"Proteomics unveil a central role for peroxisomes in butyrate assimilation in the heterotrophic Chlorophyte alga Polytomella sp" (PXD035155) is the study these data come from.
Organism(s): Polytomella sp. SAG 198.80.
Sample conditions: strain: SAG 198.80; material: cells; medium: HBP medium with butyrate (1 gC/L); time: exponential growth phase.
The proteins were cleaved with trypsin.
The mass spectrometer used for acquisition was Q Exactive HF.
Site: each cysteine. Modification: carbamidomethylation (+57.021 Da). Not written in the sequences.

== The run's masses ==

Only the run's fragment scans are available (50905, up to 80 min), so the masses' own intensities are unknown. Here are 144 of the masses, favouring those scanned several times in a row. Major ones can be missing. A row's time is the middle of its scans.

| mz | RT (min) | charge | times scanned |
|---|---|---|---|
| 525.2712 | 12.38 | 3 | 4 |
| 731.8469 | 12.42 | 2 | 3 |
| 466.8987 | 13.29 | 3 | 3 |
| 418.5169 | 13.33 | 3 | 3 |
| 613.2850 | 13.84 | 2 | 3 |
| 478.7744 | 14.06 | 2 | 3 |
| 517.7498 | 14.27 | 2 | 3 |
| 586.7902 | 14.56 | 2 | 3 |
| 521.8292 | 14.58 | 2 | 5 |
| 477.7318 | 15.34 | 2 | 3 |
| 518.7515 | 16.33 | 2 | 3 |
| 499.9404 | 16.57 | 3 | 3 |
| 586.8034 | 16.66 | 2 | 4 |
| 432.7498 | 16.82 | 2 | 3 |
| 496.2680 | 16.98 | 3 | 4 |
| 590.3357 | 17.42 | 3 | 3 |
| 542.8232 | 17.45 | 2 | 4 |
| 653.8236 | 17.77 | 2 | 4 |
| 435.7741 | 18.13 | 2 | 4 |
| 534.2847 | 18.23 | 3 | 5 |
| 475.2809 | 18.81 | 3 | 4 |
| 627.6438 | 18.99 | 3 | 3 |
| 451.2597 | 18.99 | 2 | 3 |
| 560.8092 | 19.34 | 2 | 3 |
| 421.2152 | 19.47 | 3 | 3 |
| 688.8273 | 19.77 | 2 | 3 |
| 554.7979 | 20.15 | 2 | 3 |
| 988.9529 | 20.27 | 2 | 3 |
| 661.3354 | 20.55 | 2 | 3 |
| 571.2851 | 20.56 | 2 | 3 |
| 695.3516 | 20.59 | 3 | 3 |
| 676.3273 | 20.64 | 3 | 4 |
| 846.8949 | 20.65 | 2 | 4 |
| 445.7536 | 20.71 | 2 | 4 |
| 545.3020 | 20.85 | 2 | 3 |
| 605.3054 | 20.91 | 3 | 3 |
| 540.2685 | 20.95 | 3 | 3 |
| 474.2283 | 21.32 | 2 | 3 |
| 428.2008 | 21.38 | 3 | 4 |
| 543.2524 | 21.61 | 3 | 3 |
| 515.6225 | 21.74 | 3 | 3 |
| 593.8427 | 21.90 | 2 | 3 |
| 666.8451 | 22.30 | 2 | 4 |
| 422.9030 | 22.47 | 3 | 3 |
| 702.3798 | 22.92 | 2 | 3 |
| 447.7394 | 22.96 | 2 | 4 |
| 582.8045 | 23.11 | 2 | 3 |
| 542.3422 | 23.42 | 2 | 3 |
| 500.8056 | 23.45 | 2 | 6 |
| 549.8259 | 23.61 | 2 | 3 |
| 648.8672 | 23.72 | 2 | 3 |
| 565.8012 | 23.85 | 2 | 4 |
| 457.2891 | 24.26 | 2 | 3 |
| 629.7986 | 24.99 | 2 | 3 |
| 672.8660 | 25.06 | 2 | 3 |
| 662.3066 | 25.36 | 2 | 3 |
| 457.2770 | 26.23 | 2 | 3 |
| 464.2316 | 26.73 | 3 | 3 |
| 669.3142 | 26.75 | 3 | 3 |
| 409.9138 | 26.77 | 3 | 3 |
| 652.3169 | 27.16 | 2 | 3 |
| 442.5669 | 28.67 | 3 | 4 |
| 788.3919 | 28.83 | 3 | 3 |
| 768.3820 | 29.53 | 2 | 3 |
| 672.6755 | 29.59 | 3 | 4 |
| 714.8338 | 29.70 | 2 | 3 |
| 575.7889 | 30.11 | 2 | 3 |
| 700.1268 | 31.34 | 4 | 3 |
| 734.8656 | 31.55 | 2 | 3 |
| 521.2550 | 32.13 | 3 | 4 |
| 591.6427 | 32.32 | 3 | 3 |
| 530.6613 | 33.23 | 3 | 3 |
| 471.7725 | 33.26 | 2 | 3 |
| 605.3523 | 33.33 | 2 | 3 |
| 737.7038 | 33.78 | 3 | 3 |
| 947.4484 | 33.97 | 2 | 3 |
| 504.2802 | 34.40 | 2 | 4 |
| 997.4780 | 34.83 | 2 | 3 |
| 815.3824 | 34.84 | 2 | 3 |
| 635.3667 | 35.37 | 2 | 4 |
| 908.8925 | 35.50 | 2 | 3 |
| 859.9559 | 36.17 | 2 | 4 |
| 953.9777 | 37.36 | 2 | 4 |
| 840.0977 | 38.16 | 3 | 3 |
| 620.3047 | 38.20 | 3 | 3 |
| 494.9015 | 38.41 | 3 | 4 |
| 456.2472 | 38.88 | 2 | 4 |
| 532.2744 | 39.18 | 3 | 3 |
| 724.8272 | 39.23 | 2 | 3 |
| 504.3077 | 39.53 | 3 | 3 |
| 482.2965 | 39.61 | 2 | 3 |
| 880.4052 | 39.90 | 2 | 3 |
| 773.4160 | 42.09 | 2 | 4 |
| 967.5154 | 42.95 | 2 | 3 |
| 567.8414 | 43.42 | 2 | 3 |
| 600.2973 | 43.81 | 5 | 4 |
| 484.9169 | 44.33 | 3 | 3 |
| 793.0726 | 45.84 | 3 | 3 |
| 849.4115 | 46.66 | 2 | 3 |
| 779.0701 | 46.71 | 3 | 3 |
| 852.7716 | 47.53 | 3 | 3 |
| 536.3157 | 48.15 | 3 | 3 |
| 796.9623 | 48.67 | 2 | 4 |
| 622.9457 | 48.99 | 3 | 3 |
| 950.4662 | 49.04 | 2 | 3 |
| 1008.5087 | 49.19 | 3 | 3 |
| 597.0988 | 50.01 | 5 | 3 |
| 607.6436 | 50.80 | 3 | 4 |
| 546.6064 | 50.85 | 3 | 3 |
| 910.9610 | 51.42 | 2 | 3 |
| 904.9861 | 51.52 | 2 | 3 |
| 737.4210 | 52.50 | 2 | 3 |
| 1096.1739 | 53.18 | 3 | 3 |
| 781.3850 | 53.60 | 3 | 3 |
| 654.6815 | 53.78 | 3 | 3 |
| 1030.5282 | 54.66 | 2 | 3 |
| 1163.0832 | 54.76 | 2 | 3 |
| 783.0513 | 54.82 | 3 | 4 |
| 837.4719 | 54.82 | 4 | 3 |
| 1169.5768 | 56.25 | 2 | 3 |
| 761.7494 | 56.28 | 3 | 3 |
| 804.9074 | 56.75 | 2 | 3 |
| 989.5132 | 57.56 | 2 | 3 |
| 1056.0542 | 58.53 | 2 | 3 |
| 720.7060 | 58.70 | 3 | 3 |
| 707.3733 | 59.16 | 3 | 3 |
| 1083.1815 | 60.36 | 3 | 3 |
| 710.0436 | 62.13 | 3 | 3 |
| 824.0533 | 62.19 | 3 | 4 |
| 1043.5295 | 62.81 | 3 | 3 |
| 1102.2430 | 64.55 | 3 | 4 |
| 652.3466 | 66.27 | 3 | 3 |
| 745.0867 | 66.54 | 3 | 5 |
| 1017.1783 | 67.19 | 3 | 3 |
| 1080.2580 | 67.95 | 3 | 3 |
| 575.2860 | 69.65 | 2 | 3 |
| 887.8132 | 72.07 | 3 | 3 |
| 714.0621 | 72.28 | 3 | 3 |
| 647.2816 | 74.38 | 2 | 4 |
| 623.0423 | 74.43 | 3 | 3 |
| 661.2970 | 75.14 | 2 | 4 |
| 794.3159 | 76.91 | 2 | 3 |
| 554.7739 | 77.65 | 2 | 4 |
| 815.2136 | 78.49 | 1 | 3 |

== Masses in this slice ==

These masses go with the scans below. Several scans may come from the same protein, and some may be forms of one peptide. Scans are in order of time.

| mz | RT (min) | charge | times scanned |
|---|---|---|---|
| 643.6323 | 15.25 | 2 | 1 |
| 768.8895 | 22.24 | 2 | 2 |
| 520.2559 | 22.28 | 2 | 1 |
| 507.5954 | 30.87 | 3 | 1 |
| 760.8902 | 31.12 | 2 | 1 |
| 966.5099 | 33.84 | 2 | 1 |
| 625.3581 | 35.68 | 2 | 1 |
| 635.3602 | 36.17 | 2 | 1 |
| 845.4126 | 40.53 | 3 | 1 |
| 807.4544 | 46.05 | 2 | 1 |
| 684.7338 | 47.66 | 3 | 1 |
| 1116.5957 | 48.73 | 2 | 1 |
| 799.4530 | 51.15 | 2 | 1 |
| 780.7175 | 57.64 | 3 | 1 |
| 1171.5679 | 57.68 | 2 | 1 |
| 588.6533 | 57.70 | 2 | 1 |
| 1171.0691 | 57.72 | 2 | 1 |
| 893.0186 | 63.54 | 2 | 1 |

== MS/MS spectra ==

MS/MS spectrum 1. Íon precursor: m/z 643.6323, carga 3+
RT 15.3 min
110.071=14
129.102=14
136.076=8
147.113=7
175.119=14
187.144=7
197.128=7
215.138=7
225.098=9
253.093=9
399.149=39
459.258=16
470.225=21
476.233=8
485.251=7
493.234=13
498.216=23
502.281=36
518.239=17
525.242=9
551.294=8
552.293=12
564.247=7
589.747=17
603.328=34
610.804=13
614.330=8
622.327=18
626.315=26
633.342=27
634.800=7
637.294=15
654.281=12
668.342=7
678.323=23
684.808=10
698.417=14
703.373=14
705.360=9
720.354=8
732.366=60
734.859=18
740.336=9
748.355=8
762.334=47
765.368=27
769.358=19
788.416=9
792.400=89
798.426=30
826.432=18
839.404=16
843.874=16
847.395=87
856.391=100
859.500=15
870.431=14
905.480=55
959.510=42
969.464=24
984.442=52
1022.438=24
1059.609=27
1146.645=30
Identified fragments: 175.119: y1 +R | 502.281: y4 +PMV | 603.328: y5 +T | 732.366: y6 +E | 847.395: y7 +D | 984.442: y8 +H | 843.874: y13 2+ | 762.334: b12 2+ | 485.251: y4-NH3 | 684.808: y11-H2O 2+ | 525.242: b4-NH3 | 654.281: b5-NH3 | 589.747: b9-H2O 2+ | 637.294: parent-H2O 3+ | 110.071: Imm-H | 136.076: Imm-Y
Candidates, best first: {"QLYHELCHDETPMVR with an M+1 precursor": 0.98}

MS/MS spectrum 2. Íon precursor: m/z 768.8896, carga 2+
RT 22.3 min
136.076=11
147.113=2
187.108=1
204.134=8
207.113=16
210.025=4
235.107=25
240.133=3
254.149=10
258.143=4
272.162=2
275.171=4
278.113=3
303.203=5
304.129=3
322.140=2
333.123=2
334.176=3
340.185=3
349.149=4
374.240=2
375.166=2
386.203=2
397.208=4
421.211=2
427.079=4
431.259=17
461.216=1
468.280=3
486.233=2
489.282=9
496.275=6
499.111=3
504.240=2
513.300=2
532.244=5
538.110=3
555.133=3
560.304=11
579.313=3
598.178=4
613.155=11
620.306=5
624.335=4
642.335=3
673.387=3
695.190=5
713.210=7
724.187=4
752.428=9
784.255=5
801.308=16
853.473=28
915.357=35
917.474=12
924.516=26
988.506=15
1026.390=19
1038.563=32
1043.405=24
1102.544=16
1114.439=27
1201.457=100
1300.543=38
Identified fragments: 147.113: y1 +K | 275.171: y2 +Q | 374.240: y3 +V | 431.259: y4 +G | 560.304: y5 +E | 673.387: y6 +L | 917.474: y8 +M[Oxidation]P | 988.506: y9 +A | 1102.544: y10 +N | 272.162: b3 +ASI | 620.306: b6 +YNA | 258.143: y2-NH3 | 752.428: y7-H2O | 853.473: y8-CH4SO | 924.516: y9-CH4SO | 1038.563: y10-CH4SO | 254.149: b3-H2O | 532.244: b5-NH3 | 136.076: Imm-Y
Candidates, best first: {"ASIYNAM[Oxidation]PLEGVQK": 0.99}

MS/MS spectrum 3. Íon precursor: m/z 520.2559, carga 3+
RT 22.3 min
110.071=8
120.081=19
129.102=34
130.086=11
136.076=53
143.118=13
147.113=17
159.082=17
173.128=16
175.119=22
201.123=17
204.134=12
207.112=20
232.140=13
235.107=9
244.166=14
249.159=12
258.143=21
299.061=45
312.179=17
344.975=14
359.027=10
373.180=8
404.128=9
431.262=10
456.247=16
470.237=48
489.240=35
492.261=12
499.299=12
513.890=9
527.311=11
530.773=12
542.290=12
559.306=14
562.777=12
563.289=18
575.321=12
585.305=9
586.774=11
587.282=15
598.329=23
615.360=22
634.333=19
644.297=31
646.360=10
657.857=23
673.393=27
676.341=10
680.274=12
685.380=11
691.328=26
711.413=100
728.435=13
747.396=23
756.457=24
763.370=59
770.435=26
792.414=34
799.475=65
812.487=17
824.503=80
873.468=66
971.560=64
Identified fragments: 147.113: y1 +K | 431.262: y4 +GVQ | 792.414: y7 +PLE[Cation:Na] | 470.237: y8 2+ +M[Oxidation] | 562.777: y10 2+ +NA | 644.297: y11 2+ +Y | 129.102: y1-H2O | 130.086: y1-NH3 | 258.143: y2-NH3 | 530.773: y10-CH4SO 2+ | 244.166: a3 | 136.076: Imm-Y
Candidates, best first: {"ASIYNAM[Oxidation]PLEGVQK and a sodium ion in place of a proton (+21.982 Da), position not fixed by the fragments": 0.40, "other": 0.60}

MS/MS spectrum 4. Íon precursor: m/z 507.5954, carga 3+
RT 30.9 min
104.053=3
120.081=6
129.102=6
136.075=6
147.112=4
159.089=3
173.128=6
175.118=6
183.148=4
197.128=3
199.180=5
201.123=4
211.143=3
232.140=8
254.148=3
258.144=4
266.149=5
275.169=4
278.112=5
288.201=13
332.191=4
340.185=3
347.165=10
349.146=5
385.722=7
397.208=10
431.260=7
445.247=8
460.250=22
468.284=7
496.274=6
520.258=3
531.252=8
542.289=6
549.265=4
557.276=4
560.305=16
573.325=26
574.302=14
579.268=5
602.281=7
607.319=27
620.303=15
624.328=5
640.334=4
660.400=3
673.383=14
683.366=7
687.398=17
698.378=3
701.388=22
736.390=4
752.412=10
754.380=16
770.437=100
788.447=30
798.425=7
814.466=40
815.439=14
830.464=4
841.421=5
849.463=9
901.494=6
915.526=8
Compared with scan 2, this peptide measures about 16.00 Da lighter. The peaks in common include scan 2's b6, y1, y2, y4, y5 and y6.
Identified fragments: 147.112: y1 +K | 275.169: y2 +Q | 431.260: y4 +GV | 560.305: y5 +E | 673.383: y6 +L | 770.437: y7 +P | 385.722: y7 2+ | 549.265: b5 | 620.303: b6 +A | 129.102: y1-H2O | 258.144: y2-NH3 | 542.289: y5-H2O | 254.148: b3-H2O | 531.252: b5-H2O | 340.185: int. PLE | 349.146: int. YNA | 397.208: int. PLEG | 496.274: int. PLEGV | 104.053: Imm-M | 136.075: Imm-Y
Candidates, best first: {"ASIYNAMPLEGVQK": 0.99}

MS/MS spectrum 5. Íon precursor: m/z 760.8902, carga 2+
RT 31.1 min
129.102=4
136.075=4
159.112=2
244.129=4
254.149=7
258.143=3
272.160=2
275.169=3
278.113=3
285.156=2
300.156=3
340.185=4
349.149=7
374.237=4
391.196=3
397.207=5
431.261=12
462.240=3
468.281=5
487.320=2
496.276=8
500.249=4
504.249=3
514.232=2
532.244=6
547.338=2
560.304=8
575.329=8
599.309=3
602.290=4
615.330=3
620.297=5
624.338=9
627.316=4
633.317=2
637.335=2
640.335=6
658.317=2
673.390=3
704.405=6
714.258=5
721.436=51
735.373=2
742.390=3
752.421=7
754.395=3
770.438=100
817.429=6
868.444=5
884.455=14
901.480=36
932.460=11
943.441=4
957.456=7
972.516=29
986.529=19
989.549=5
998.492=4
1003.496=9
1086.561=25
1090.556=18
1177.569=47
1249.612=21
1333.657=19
Same neutral mass as scan 4, at another charge and at about the same time. The peaks in common include that scan's b6, y2, y4, y5, y6 and y7.
Identified fragments: 275.169: y2 +QK | 374.237: y3 +V | 431.261: y4 +G | 560.304: y5 +E | 673.390: y6 +L | 770.438: y7 +P | 901.480: y8 +M | 972.516: y9 +A | 1086.561: y10 +N | 1249.612: y11 +Y | 272.160: b3 +ASI | 620.297: b6 +YNA | 129.102: y1-H2O | 258.143: y2-NH3 | 752.421: y7-H2O | 884.455: y8-NH3 | 254.149: b3-H2O | 532.244: b5-NH3 | 602.290: b6-H2O | 278.113: int. YN | 285.156: int. GVQ | 300.156: int. LEG | 340.185: int. PLE | 349.149: int. YNA | 391.196: int. IYN | 397.207: int. PLEG | 496.276: int. PLEGV | 624.338: int. PLEGVQ | 136.075: Imm-Y
Candidates, best first: {"ASIYNAMPLEGVQK": 0.99}

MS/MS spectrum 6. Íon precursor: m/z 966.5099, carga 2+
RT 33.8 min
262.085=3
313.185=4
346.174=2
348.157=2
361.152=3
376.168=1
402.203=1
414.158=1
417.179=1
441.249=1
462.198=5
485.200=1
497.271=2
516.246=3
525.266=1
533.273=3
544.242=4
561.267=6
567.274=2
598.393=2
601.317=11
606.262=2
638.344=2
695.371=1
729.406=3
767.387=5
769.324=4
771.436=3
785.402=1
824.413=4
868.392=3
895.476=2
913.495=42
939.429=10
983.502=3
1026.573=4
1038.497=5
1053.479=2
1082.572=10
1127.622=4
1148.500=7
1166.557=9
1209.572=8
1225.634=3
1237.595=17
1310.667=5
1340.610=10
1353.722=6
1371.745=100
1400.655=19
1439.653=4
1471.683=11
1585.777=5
Identified fragments: 601.317: y5 | 729.406: y6 +K | 913.495: y8 +PS | 1026.573: y9 +I | 1127.622: y10 +T | 1371.745: y12 +PF | 348.157: b3 +SLM[Oxidation] | 462.198: b4 +N | 561.267: b5 +V | 895.476: y8-H2O | 1353.722: y12-H2O | 497.271: b5-CH4SO | 544.242: b5-NH3 | 533.273: a5 | 262.085: int. M[Oxidation]N | 313.185: int. PSK | 346.174: int. PFT | 361.152: int. M[Oxidation]NV | 525.266: int. PSKPD | 638.344: int. PSKPDL
Candidates, best first: {"SLM[Oxidation]NVPFTIPSKPDLEK": 0.99}

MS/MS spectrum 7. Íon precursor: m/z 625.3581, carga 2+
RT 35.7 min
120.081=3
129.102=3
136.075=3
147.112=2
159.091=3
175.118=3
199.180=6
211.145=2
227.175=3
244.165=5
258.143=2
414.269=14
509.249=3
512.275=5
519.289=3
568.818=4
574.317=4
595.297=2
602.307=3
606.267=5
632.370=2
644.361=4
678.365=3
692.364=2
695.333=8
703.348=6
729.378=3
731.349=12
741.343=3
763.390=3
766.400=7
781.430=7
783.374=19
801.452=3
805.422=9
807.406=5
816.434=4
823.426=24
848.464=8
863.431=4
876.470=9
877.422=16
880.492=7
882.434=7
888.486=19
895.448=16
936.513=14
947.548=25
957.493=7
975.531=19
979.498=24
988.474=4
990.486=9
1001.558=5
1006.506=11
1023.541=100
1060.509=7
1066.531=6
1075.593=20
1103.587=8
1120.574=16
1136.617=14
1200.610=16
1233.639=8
Identified fragments: 147.112: y1 +K | 766.400: y7 | 823.426: y8 +G | 936.513: y9 +L | 1023.541: y10 +S | 512.275: y10 2+ | 1136.617: y11 +L | 568.818: y11 2+ | 227.175: b2 +LL | 876.470: b9 | 975.531: b10 +V | 1103.587: b11 +Q | 129.102: y1-H2O | 258.143: y2-NH3 | 692.364: y6-NH3 | 805.422: y8-H2O | 1006.506: y10-NH3 | 199.180: a2 | 947.548: a10
Candidates, best first: {"LLSLGGLEAVQK with a sodium ion in place of a proton (+21.982 Da) (unlocalised)": 0.90}

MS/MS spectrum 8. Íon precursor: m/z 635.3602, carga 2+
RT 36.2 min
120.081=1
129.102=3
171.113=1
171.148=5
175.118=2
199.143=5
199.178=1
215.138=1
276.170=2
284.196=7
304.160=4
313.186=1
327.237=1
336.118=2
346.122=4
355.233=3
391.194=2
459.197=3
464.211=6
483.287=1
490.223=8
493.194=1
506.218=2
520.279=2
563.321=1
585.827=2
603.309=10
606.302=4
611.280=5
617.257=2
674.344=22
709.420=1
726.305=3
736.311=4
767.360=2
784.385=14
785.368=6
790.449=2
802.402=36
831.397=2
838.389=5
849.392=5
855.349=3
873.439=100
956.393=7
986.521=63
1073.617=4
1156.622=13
Identified fragments: 175.118: y1 +R | 304.160: y2 +E | 490.223: y4 +GE | 603.309: y5 +L | 674.344: y6 +A | 802.402: y7 +Q | 873.439: y8 +A | 986.521: y9 +I | 1156.622: y11 +GI | 171.113: b2 +LG | 284.196: b3 +I | 784.385: y7-H2O | 785.368: y7-NH3 | 313.186: int. IAQ | 355.233: int. GIIA
Candidates, best first: {"LGIIAQALGEER": 0.99}

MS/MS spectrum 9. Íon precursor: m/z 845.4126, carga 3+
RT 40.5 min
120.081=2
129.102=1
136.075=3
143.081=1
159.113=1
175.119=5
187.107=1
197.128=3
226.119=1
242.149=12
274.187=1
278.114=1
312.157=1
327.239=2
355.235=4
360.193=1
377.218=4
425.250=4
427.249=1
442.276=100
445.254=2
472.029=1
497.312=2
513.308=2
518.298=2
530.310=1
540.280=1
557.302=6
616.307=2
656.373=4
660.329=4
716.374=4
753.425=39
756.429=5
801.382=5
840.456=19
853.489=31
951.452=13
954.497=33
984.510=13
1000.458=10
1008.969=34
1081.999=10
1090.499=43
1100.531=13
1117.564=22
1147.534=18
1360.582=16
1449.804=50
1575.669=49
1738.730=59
Identified fragments: no ion series assigned
Candidates, best first: no reliable match

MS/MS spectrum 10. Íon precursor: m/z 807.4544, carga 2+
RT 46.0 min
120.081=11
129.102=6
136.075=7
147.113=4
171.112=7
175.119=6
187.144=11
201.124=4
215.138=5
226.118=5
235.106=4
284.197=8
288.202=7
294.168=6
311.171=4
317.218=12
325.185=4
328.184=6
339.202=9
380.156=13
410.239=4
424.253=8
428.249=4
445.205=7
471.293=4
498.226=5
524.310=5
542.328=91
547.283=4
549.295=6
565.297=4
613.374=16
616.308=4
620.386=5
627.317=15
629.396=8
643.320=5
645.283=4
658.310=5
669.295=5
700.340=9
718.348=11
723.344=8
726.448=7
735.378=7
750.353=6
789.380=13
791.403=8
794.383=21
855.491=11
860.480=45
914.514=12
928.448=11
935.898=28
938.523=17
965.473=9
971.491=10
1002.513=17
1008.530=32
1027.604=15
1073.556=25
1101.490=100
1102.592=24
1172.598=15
Identified fragments: 147.113: y1 +K | 317.218: y3 +LG | 542.328: y5 +PQ | 726.448: y7 +LA | 855.491: y8 +E | 428.249: y8 2+ | 1073.556: y10 +AM[Oxidation] | 171.112: b2 +VA | 284.197: b3 +L | 129.102: y1-H2O | 938.523: y9-CH4SO | 424.253: b5-H2O | 339.202: int. PQL | 410.239: int. LAPQ
Candidates, best first: {"VALASVAM[Oxidation]ELAPQLGK": 0.90}

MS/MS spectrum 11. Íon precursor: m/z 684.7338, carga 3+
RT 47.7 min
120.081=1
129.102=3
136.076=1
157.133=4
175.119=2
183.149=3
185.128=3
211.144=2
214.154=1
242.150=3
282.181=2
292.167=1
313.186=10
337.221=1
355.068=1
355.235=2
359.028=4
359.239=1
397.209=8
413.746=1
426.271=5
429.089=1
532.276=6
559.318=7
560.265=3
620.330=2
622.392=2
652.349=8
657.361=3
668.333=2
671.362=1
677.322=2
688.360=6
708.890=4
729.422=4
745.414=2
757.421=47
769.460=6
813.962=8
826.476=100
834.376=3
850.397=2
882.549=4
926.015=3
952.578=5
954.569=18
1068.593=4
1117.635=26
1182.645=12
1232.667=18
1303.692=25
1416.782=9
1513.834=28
Identified fragments: 175.119: y1 +R | 359.239: y3 +AL | 559.318: y5 +AE | 729.422: y7 +AV | 826.476: y8 +P | 413.746: y8 2+ | 954.569: y9 +K | 1117.635: y10 +Y | 1232.667: y11 +D | 1303.692: y12 +A | 652.349: y12 2+ | 1416.782: y13 +L | 708.890: y13 2+ | 1513.834: y14 +P | 757.421: y14 2+ | 813.962: y15 2+ +I | 185.128: b2 +AI | 313.186: b3 +Q | 426.271: b4 +L | 926.015: y17-NH3 2+ | 157.133: a2 | 183.149: int. IP-CO | 211.144: int. IP | 214.154: int. IQ-CO | 242.150: int. IQ | 282.181: int. PLA | 292.167: int. YK | 355.235: int. IQL | 397.209: int. PLAD | 688.360: int. PLADYK | 136.076: Imm-Y
Candidates, best first: {"AIQLIPLADYKPAVAEALR": 0.99}

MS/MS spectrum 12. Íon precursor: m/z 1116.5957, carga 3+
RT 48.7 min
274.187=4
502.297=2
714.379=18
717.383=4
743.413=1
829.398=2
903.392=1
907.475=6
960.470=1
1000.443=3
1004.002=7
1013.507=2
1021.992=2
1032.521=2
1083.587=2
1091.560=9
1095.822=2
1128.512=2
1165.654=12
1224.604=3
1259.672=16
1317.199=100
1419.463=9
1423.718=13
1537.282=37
Identified fragments: 274.187: y2 +VR | 502.297: y4 +ID | 714.379: y6 +PD | 829.398: y7 +D | 1091.560: y19 2+ | 1165.654: b11 | 1317.199: b24 2+ | 1537.282: b28 2+
Candidates, best first: {"VISLVDRPVADSVIRPCLVELADDPDIDVR with an M+1 precursor": 0.60, "other": 0.40}

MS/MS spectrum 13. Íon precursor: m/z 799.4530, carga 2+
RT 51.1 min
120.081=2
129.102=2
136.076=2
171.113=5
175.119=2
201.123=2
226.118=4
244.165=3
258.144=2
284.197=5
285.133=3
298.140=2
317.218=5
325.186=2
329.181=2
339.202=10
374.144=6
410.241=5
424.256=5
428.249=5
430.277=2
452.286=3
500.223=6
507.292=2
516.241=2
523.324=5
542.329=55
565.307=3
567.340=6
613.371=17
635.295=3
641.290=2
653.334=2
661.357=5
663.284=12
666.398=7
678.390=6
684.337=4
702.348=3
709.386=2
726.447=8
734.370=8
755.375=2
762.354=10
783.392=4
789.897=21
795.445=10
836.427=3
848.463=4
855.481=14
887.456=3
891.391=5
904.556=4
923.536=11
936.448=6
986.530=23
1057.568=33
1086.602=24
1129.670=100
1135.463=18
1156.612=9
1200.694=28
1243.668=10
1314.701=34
Compared with scan 10, this peptide measures about 16.00 Da lighter. Recurring here: that scan's b2, b3, y3, y5, y7 and y8 2+. Moved by the same mass: scan 10's y10 to 1057.568.
Identified fragments: 317.218: y3 +LGK | 542.329: y5 +PQ | 613.371: y6 +A | 726.447: y7 +L | 428.249: y8 2+ +E | 986.530: y9 +M | 1057.568: y10 +A | 1243.668: y12 +SV | 1314.701: y13 +A | 171.113: b2 +VA | 284.197: b3 +L | 129.102: y1-H2O | 424.256: b5-H2O | 523.324: b6-H2O | 258.144: int. ASV | 329.181: int. ASVA | 339.202: int. PQL | 410.241: int. LAPQ
Candidates, best first: {"VALASVAMELAPQLGK": 0.99}

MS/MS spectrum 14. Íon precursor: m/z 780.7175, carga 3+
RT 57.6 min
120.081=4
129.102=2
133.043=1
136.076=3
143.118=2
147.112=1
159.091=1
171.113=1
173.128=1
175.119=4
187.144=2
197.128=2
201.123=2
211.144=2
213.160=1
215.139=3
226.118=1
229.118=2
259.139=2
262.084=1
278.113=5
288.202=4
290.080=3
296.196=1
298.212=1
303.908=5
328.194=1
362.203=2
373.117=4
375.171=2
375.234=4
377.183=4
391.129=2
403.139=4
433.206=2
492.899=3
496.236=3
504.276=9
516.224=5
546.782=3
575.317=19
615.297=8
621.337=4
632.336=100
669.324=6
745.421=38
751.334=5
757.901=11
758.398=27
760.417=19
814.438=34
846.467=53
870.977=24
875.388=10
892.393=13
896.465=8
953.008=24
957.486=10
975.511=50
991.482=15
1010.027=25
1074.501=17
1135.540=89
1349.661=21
Identified fragments: 175.119: y1 +R | 375.234: y3 +VT | 504.276: y4 +E | 575.317: y5 +A | 632.336: y6 +G | 745.421: y7 +L | 846.467: y8 +T | 975.511: y9 +E | 1135.540: y10 +C | 1349.661: y12 +TL | 278.113: b2 +YN | 377.183: b3 +V | 892.393: b7 | 259.139: y2-NH3 | 1074.501: b9-H2O | 143.118: int. LG-CO | 171.113: int. LG | 173.128: int. VT-CO | 187.144: int. TL-CO | 197.128: int. TL-H2O | 201.123: int. VT | 213.160: int. LV | 215.139: int. TL | 229.118: int. EV | 262.084: int. CE-CO | 290.080: int. CE | 373.117: int. CET-H2O | 375.171: int. TLC | 391.129: int. CET | 403.139: int. CNQ | 516.224: int. CNQL | 133.043: Imm-C(cam) | 136.076: Imm-Y
Candidates, best first: {"YNVCNQLVTLCETLGAEVTR": 0.99}

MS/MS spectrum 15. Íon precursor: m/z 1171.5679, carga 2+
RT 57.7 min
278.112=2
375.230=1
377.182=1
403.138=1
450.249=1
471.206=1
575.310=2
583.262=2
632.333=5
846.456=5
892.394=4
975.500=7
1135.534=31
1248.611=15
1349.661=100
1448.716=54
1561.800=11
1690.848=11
Identified fragments: 375.230: y3 +VTR | 575.310: y5 +AE | 632.333: y6 +G | 846.456: y8 +TL | 975.500: y9 +E | 1135.534: y10 +C | 1248.611: y11 +L | 1349.661: y12 +T | 1448.716: y13 +V | 1561.800: y14 +L | 278.112: b2 +YN | 377.182: b3 +V | 892.394: b7 | 403.138: int. CNQ
Candidates, best first: {"YNVCNQLVTLCETLGAEVTR with an M+2 precursor": 0.95}

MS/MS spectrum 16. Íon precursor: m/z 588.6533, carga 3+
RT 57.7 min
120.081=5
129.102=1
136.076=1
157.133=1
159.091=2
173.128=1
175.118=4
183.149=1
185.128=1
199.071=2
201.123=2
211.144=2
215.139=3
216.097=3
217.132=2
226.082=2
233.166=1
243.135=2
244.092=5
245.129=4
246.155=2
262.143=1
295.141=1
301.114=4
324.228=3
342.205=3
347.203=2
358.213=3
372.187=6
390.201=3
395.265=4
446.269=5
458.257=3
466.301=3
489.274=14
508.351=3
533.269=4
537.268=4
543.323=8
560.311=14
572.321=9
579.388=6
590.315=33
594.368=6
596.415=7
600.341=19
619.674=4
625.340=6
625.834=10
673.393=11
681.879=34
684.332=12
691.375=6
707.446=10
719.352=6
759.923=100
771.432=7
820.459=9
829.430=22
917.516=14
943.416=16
Identified fragments: 262.143: y2 +DK | 390.201: y3 +Q | 537.268: y4 +F | 684.332: y5 +F | 943.416: y8 +GSD | 211.144: b2 +IP | 324.228: b3 +L | 508.351: b5 +LA | 579.388: b6 +A | 707.446: b7 +Q | 129.102: y1-H2O | 372.187: y3-H2O | 183.149: a2 | 120.081: Imm-F
Candidates, best first: {"IPLLAAQLGSDFFQDK with an M+1 precursor": 0.99}

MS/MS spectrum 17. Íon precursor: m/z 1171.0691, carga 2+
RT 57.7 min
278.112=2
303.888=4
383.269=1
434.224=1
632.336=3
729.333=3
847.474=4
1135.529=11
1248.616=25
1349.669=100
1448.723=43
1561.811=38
Identified fragments: 632.336: y6 | 1135.529: y10 | 1248.616: y11 +L | 1349.669: y12 +T | 1448.723: y13 +V | 1561.811: y14 +L | 278.112: b2 +YN
Candidates, best first: {"YNVCNQLVTLCETLGAEVTR with an M+1 precursor": 0.90}

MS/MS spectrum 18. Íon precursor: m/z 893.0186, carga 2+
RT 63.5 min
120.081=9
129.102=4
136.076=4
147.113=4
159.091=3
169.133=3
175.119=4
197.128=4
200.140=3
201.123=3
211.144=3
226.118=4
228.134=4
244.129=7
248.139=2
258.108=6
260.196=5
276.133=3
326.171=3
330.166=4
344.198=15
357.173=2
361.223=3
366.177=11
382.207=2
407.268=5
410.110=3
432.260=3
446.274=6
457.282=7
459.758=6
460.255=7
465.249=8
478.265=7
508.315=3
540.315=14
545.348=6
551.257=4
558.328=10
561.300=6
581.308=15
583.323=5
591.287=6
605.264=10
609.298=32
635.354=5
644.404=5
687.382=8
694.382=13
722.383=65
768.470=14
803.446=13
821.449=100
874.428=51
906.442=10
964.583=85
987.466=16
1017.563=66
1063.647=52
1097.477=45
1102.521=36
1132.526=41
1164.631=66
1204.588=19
Identified fragments: 147.113: y1 +K | 260.196: y2 +L | 407.268: y3 +F | 508.315: y4 +T | 768.470: y6 +FL | 964.583: y8 +PV | 1063.647: y9 +V | 244.129: b3 +AAT | 609.298: b6 +IDH | 722.383: b7 +L | 821.449: b8 +V | 459.758: b9 2+ +P | 1017.563: b10 +V | 1164.631: b11 +F | 129.102: y1-H2O | 226.118: b3-H2O | 591.287: b6-H2O | 803.446: b8-H2O | 581.308: a6 | 169.133: int. VP-CO | 197.128: int. VP | 330.166: int. TID | 344.198: int. PVF | 366.177: int. IDH | 457.282: int. PVFL | 558.328: int. PVFLT | 120.081: Imm-F
Candidates, best first: {"AATIDHLVPVFLTFLK": 0.99}

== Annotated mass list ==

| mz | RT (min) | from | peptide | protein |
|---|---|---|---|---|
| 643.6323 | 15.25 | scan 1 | QLYHELCHDETPMVR with an M+1 precursor | TOG domain-containing protein (A0A7S0Y9B7) |
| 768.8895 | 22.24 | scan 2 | ASIYNAM[Oxidation]PLEGVQK | Phosphoserine aminotransferase (A0A7S0VRF6) |
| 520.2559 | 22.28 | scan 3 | ASIYNAM[Oxidation]PLEGVQK, carrying a sodium ion in place of a proton (+21.982 Da) at an undetermined site (only a guess) | Phosphoserine aminotransferase (A0A7S0VRF6), if the peptide is right |
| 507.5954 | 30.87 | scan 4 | ASIYNAMPLEGVQK | Phosphoserine aminotransferase (A0A7S0VRF6) |
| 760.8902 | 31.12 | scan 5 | ASIYNAMPLEGVQK | Phosphoserine aminotransferase (A0A7S0VRF6) |
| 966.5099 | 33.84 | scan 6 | SLM[Oxidation]NVPFTIPSKPDLEK | Phosphoserine aminotransferase (A0A7S0VRF6) |
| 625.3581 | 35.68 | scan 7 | LLSLGGLEAVQK with a sodium ion in place of a proton (+21.982 Da) (unlocalised) | Phosphoserine aminotransferase (A0A7S0VRF6) |
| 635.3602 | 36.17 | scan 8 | LGIIAQALGEER | TOG domain-containing protein (A0A7S0Y9B7) |
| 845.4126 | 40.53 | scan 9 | unassigned | - |
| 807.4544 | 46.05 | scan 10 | VALASVAM[Oxidation]ELAPQLGK | TOG domain-containing protein (A0A7S0Y9B7) |
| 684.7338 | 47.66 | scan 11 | AIQLIPLADYKPAVAEALR | Uncharacterized protein (A0A7S0V771) |
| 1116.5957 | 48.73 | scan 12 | VISLVDRPVADSVIRPCLVELADDPDIDVR with an M+1 precursor (uncertain) | TOG domain-containing protein (A0A7S0Y9B7), if the peptide is right |
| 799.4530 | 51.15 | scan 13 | VALASVAMELAPQLGK | TOG domain-containing protein (A0A7S0Y9B7) |
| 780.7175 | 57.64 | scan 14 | YNVCNQLVTLCETLGAEVTR | TOG domain-containing protein (A0A7S0Y9B7) |
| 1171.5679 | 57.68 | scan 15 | YNVCNQLVTLCETLGAEVTR with an M+2 precursor | TOG domain-containing protein (A0A7S0Y9B7) |
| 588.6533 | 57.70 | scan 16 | IPLLAAQLGSDFFQDK with an M+1 precursor | TOG domain-containing protein (A0A7S0Y9B7) |
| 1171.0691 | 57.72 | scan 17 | YNVCNQLVTLCETLGAEVTR with an M+1 precursor | TOG domain-containing protein (A0A7S0Y9B7) |
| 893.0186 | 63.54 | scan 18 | AATIDHLVPVFLTFLK | TOG domain-containing protein (A0A7S0Y9B7) |

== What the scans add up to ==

- Scans 1, 8, 10, 13, 14, 15, 16, 17 and 18: 6 peptides of TOG domain-containing protein (PPAR00522_LOCUS3830, A0A7S0Y9B7, Polytomella parva). These scans cover residues 35-46, 169-183, 262-281, 340-371 and 424-439 of its 593 residues. Scan 12 may belong here too.
- Scans 2, 4, 5, 6 and 7: 3 peptides of Phosphoserine aminotransferase (PPAR00522_LOCUS22059, A0A7S0VRF6, Polytomella parva). These scans cover residues 284-295, 325-341 and 366-379 of its 392 residues. Scan 3 may belong here too.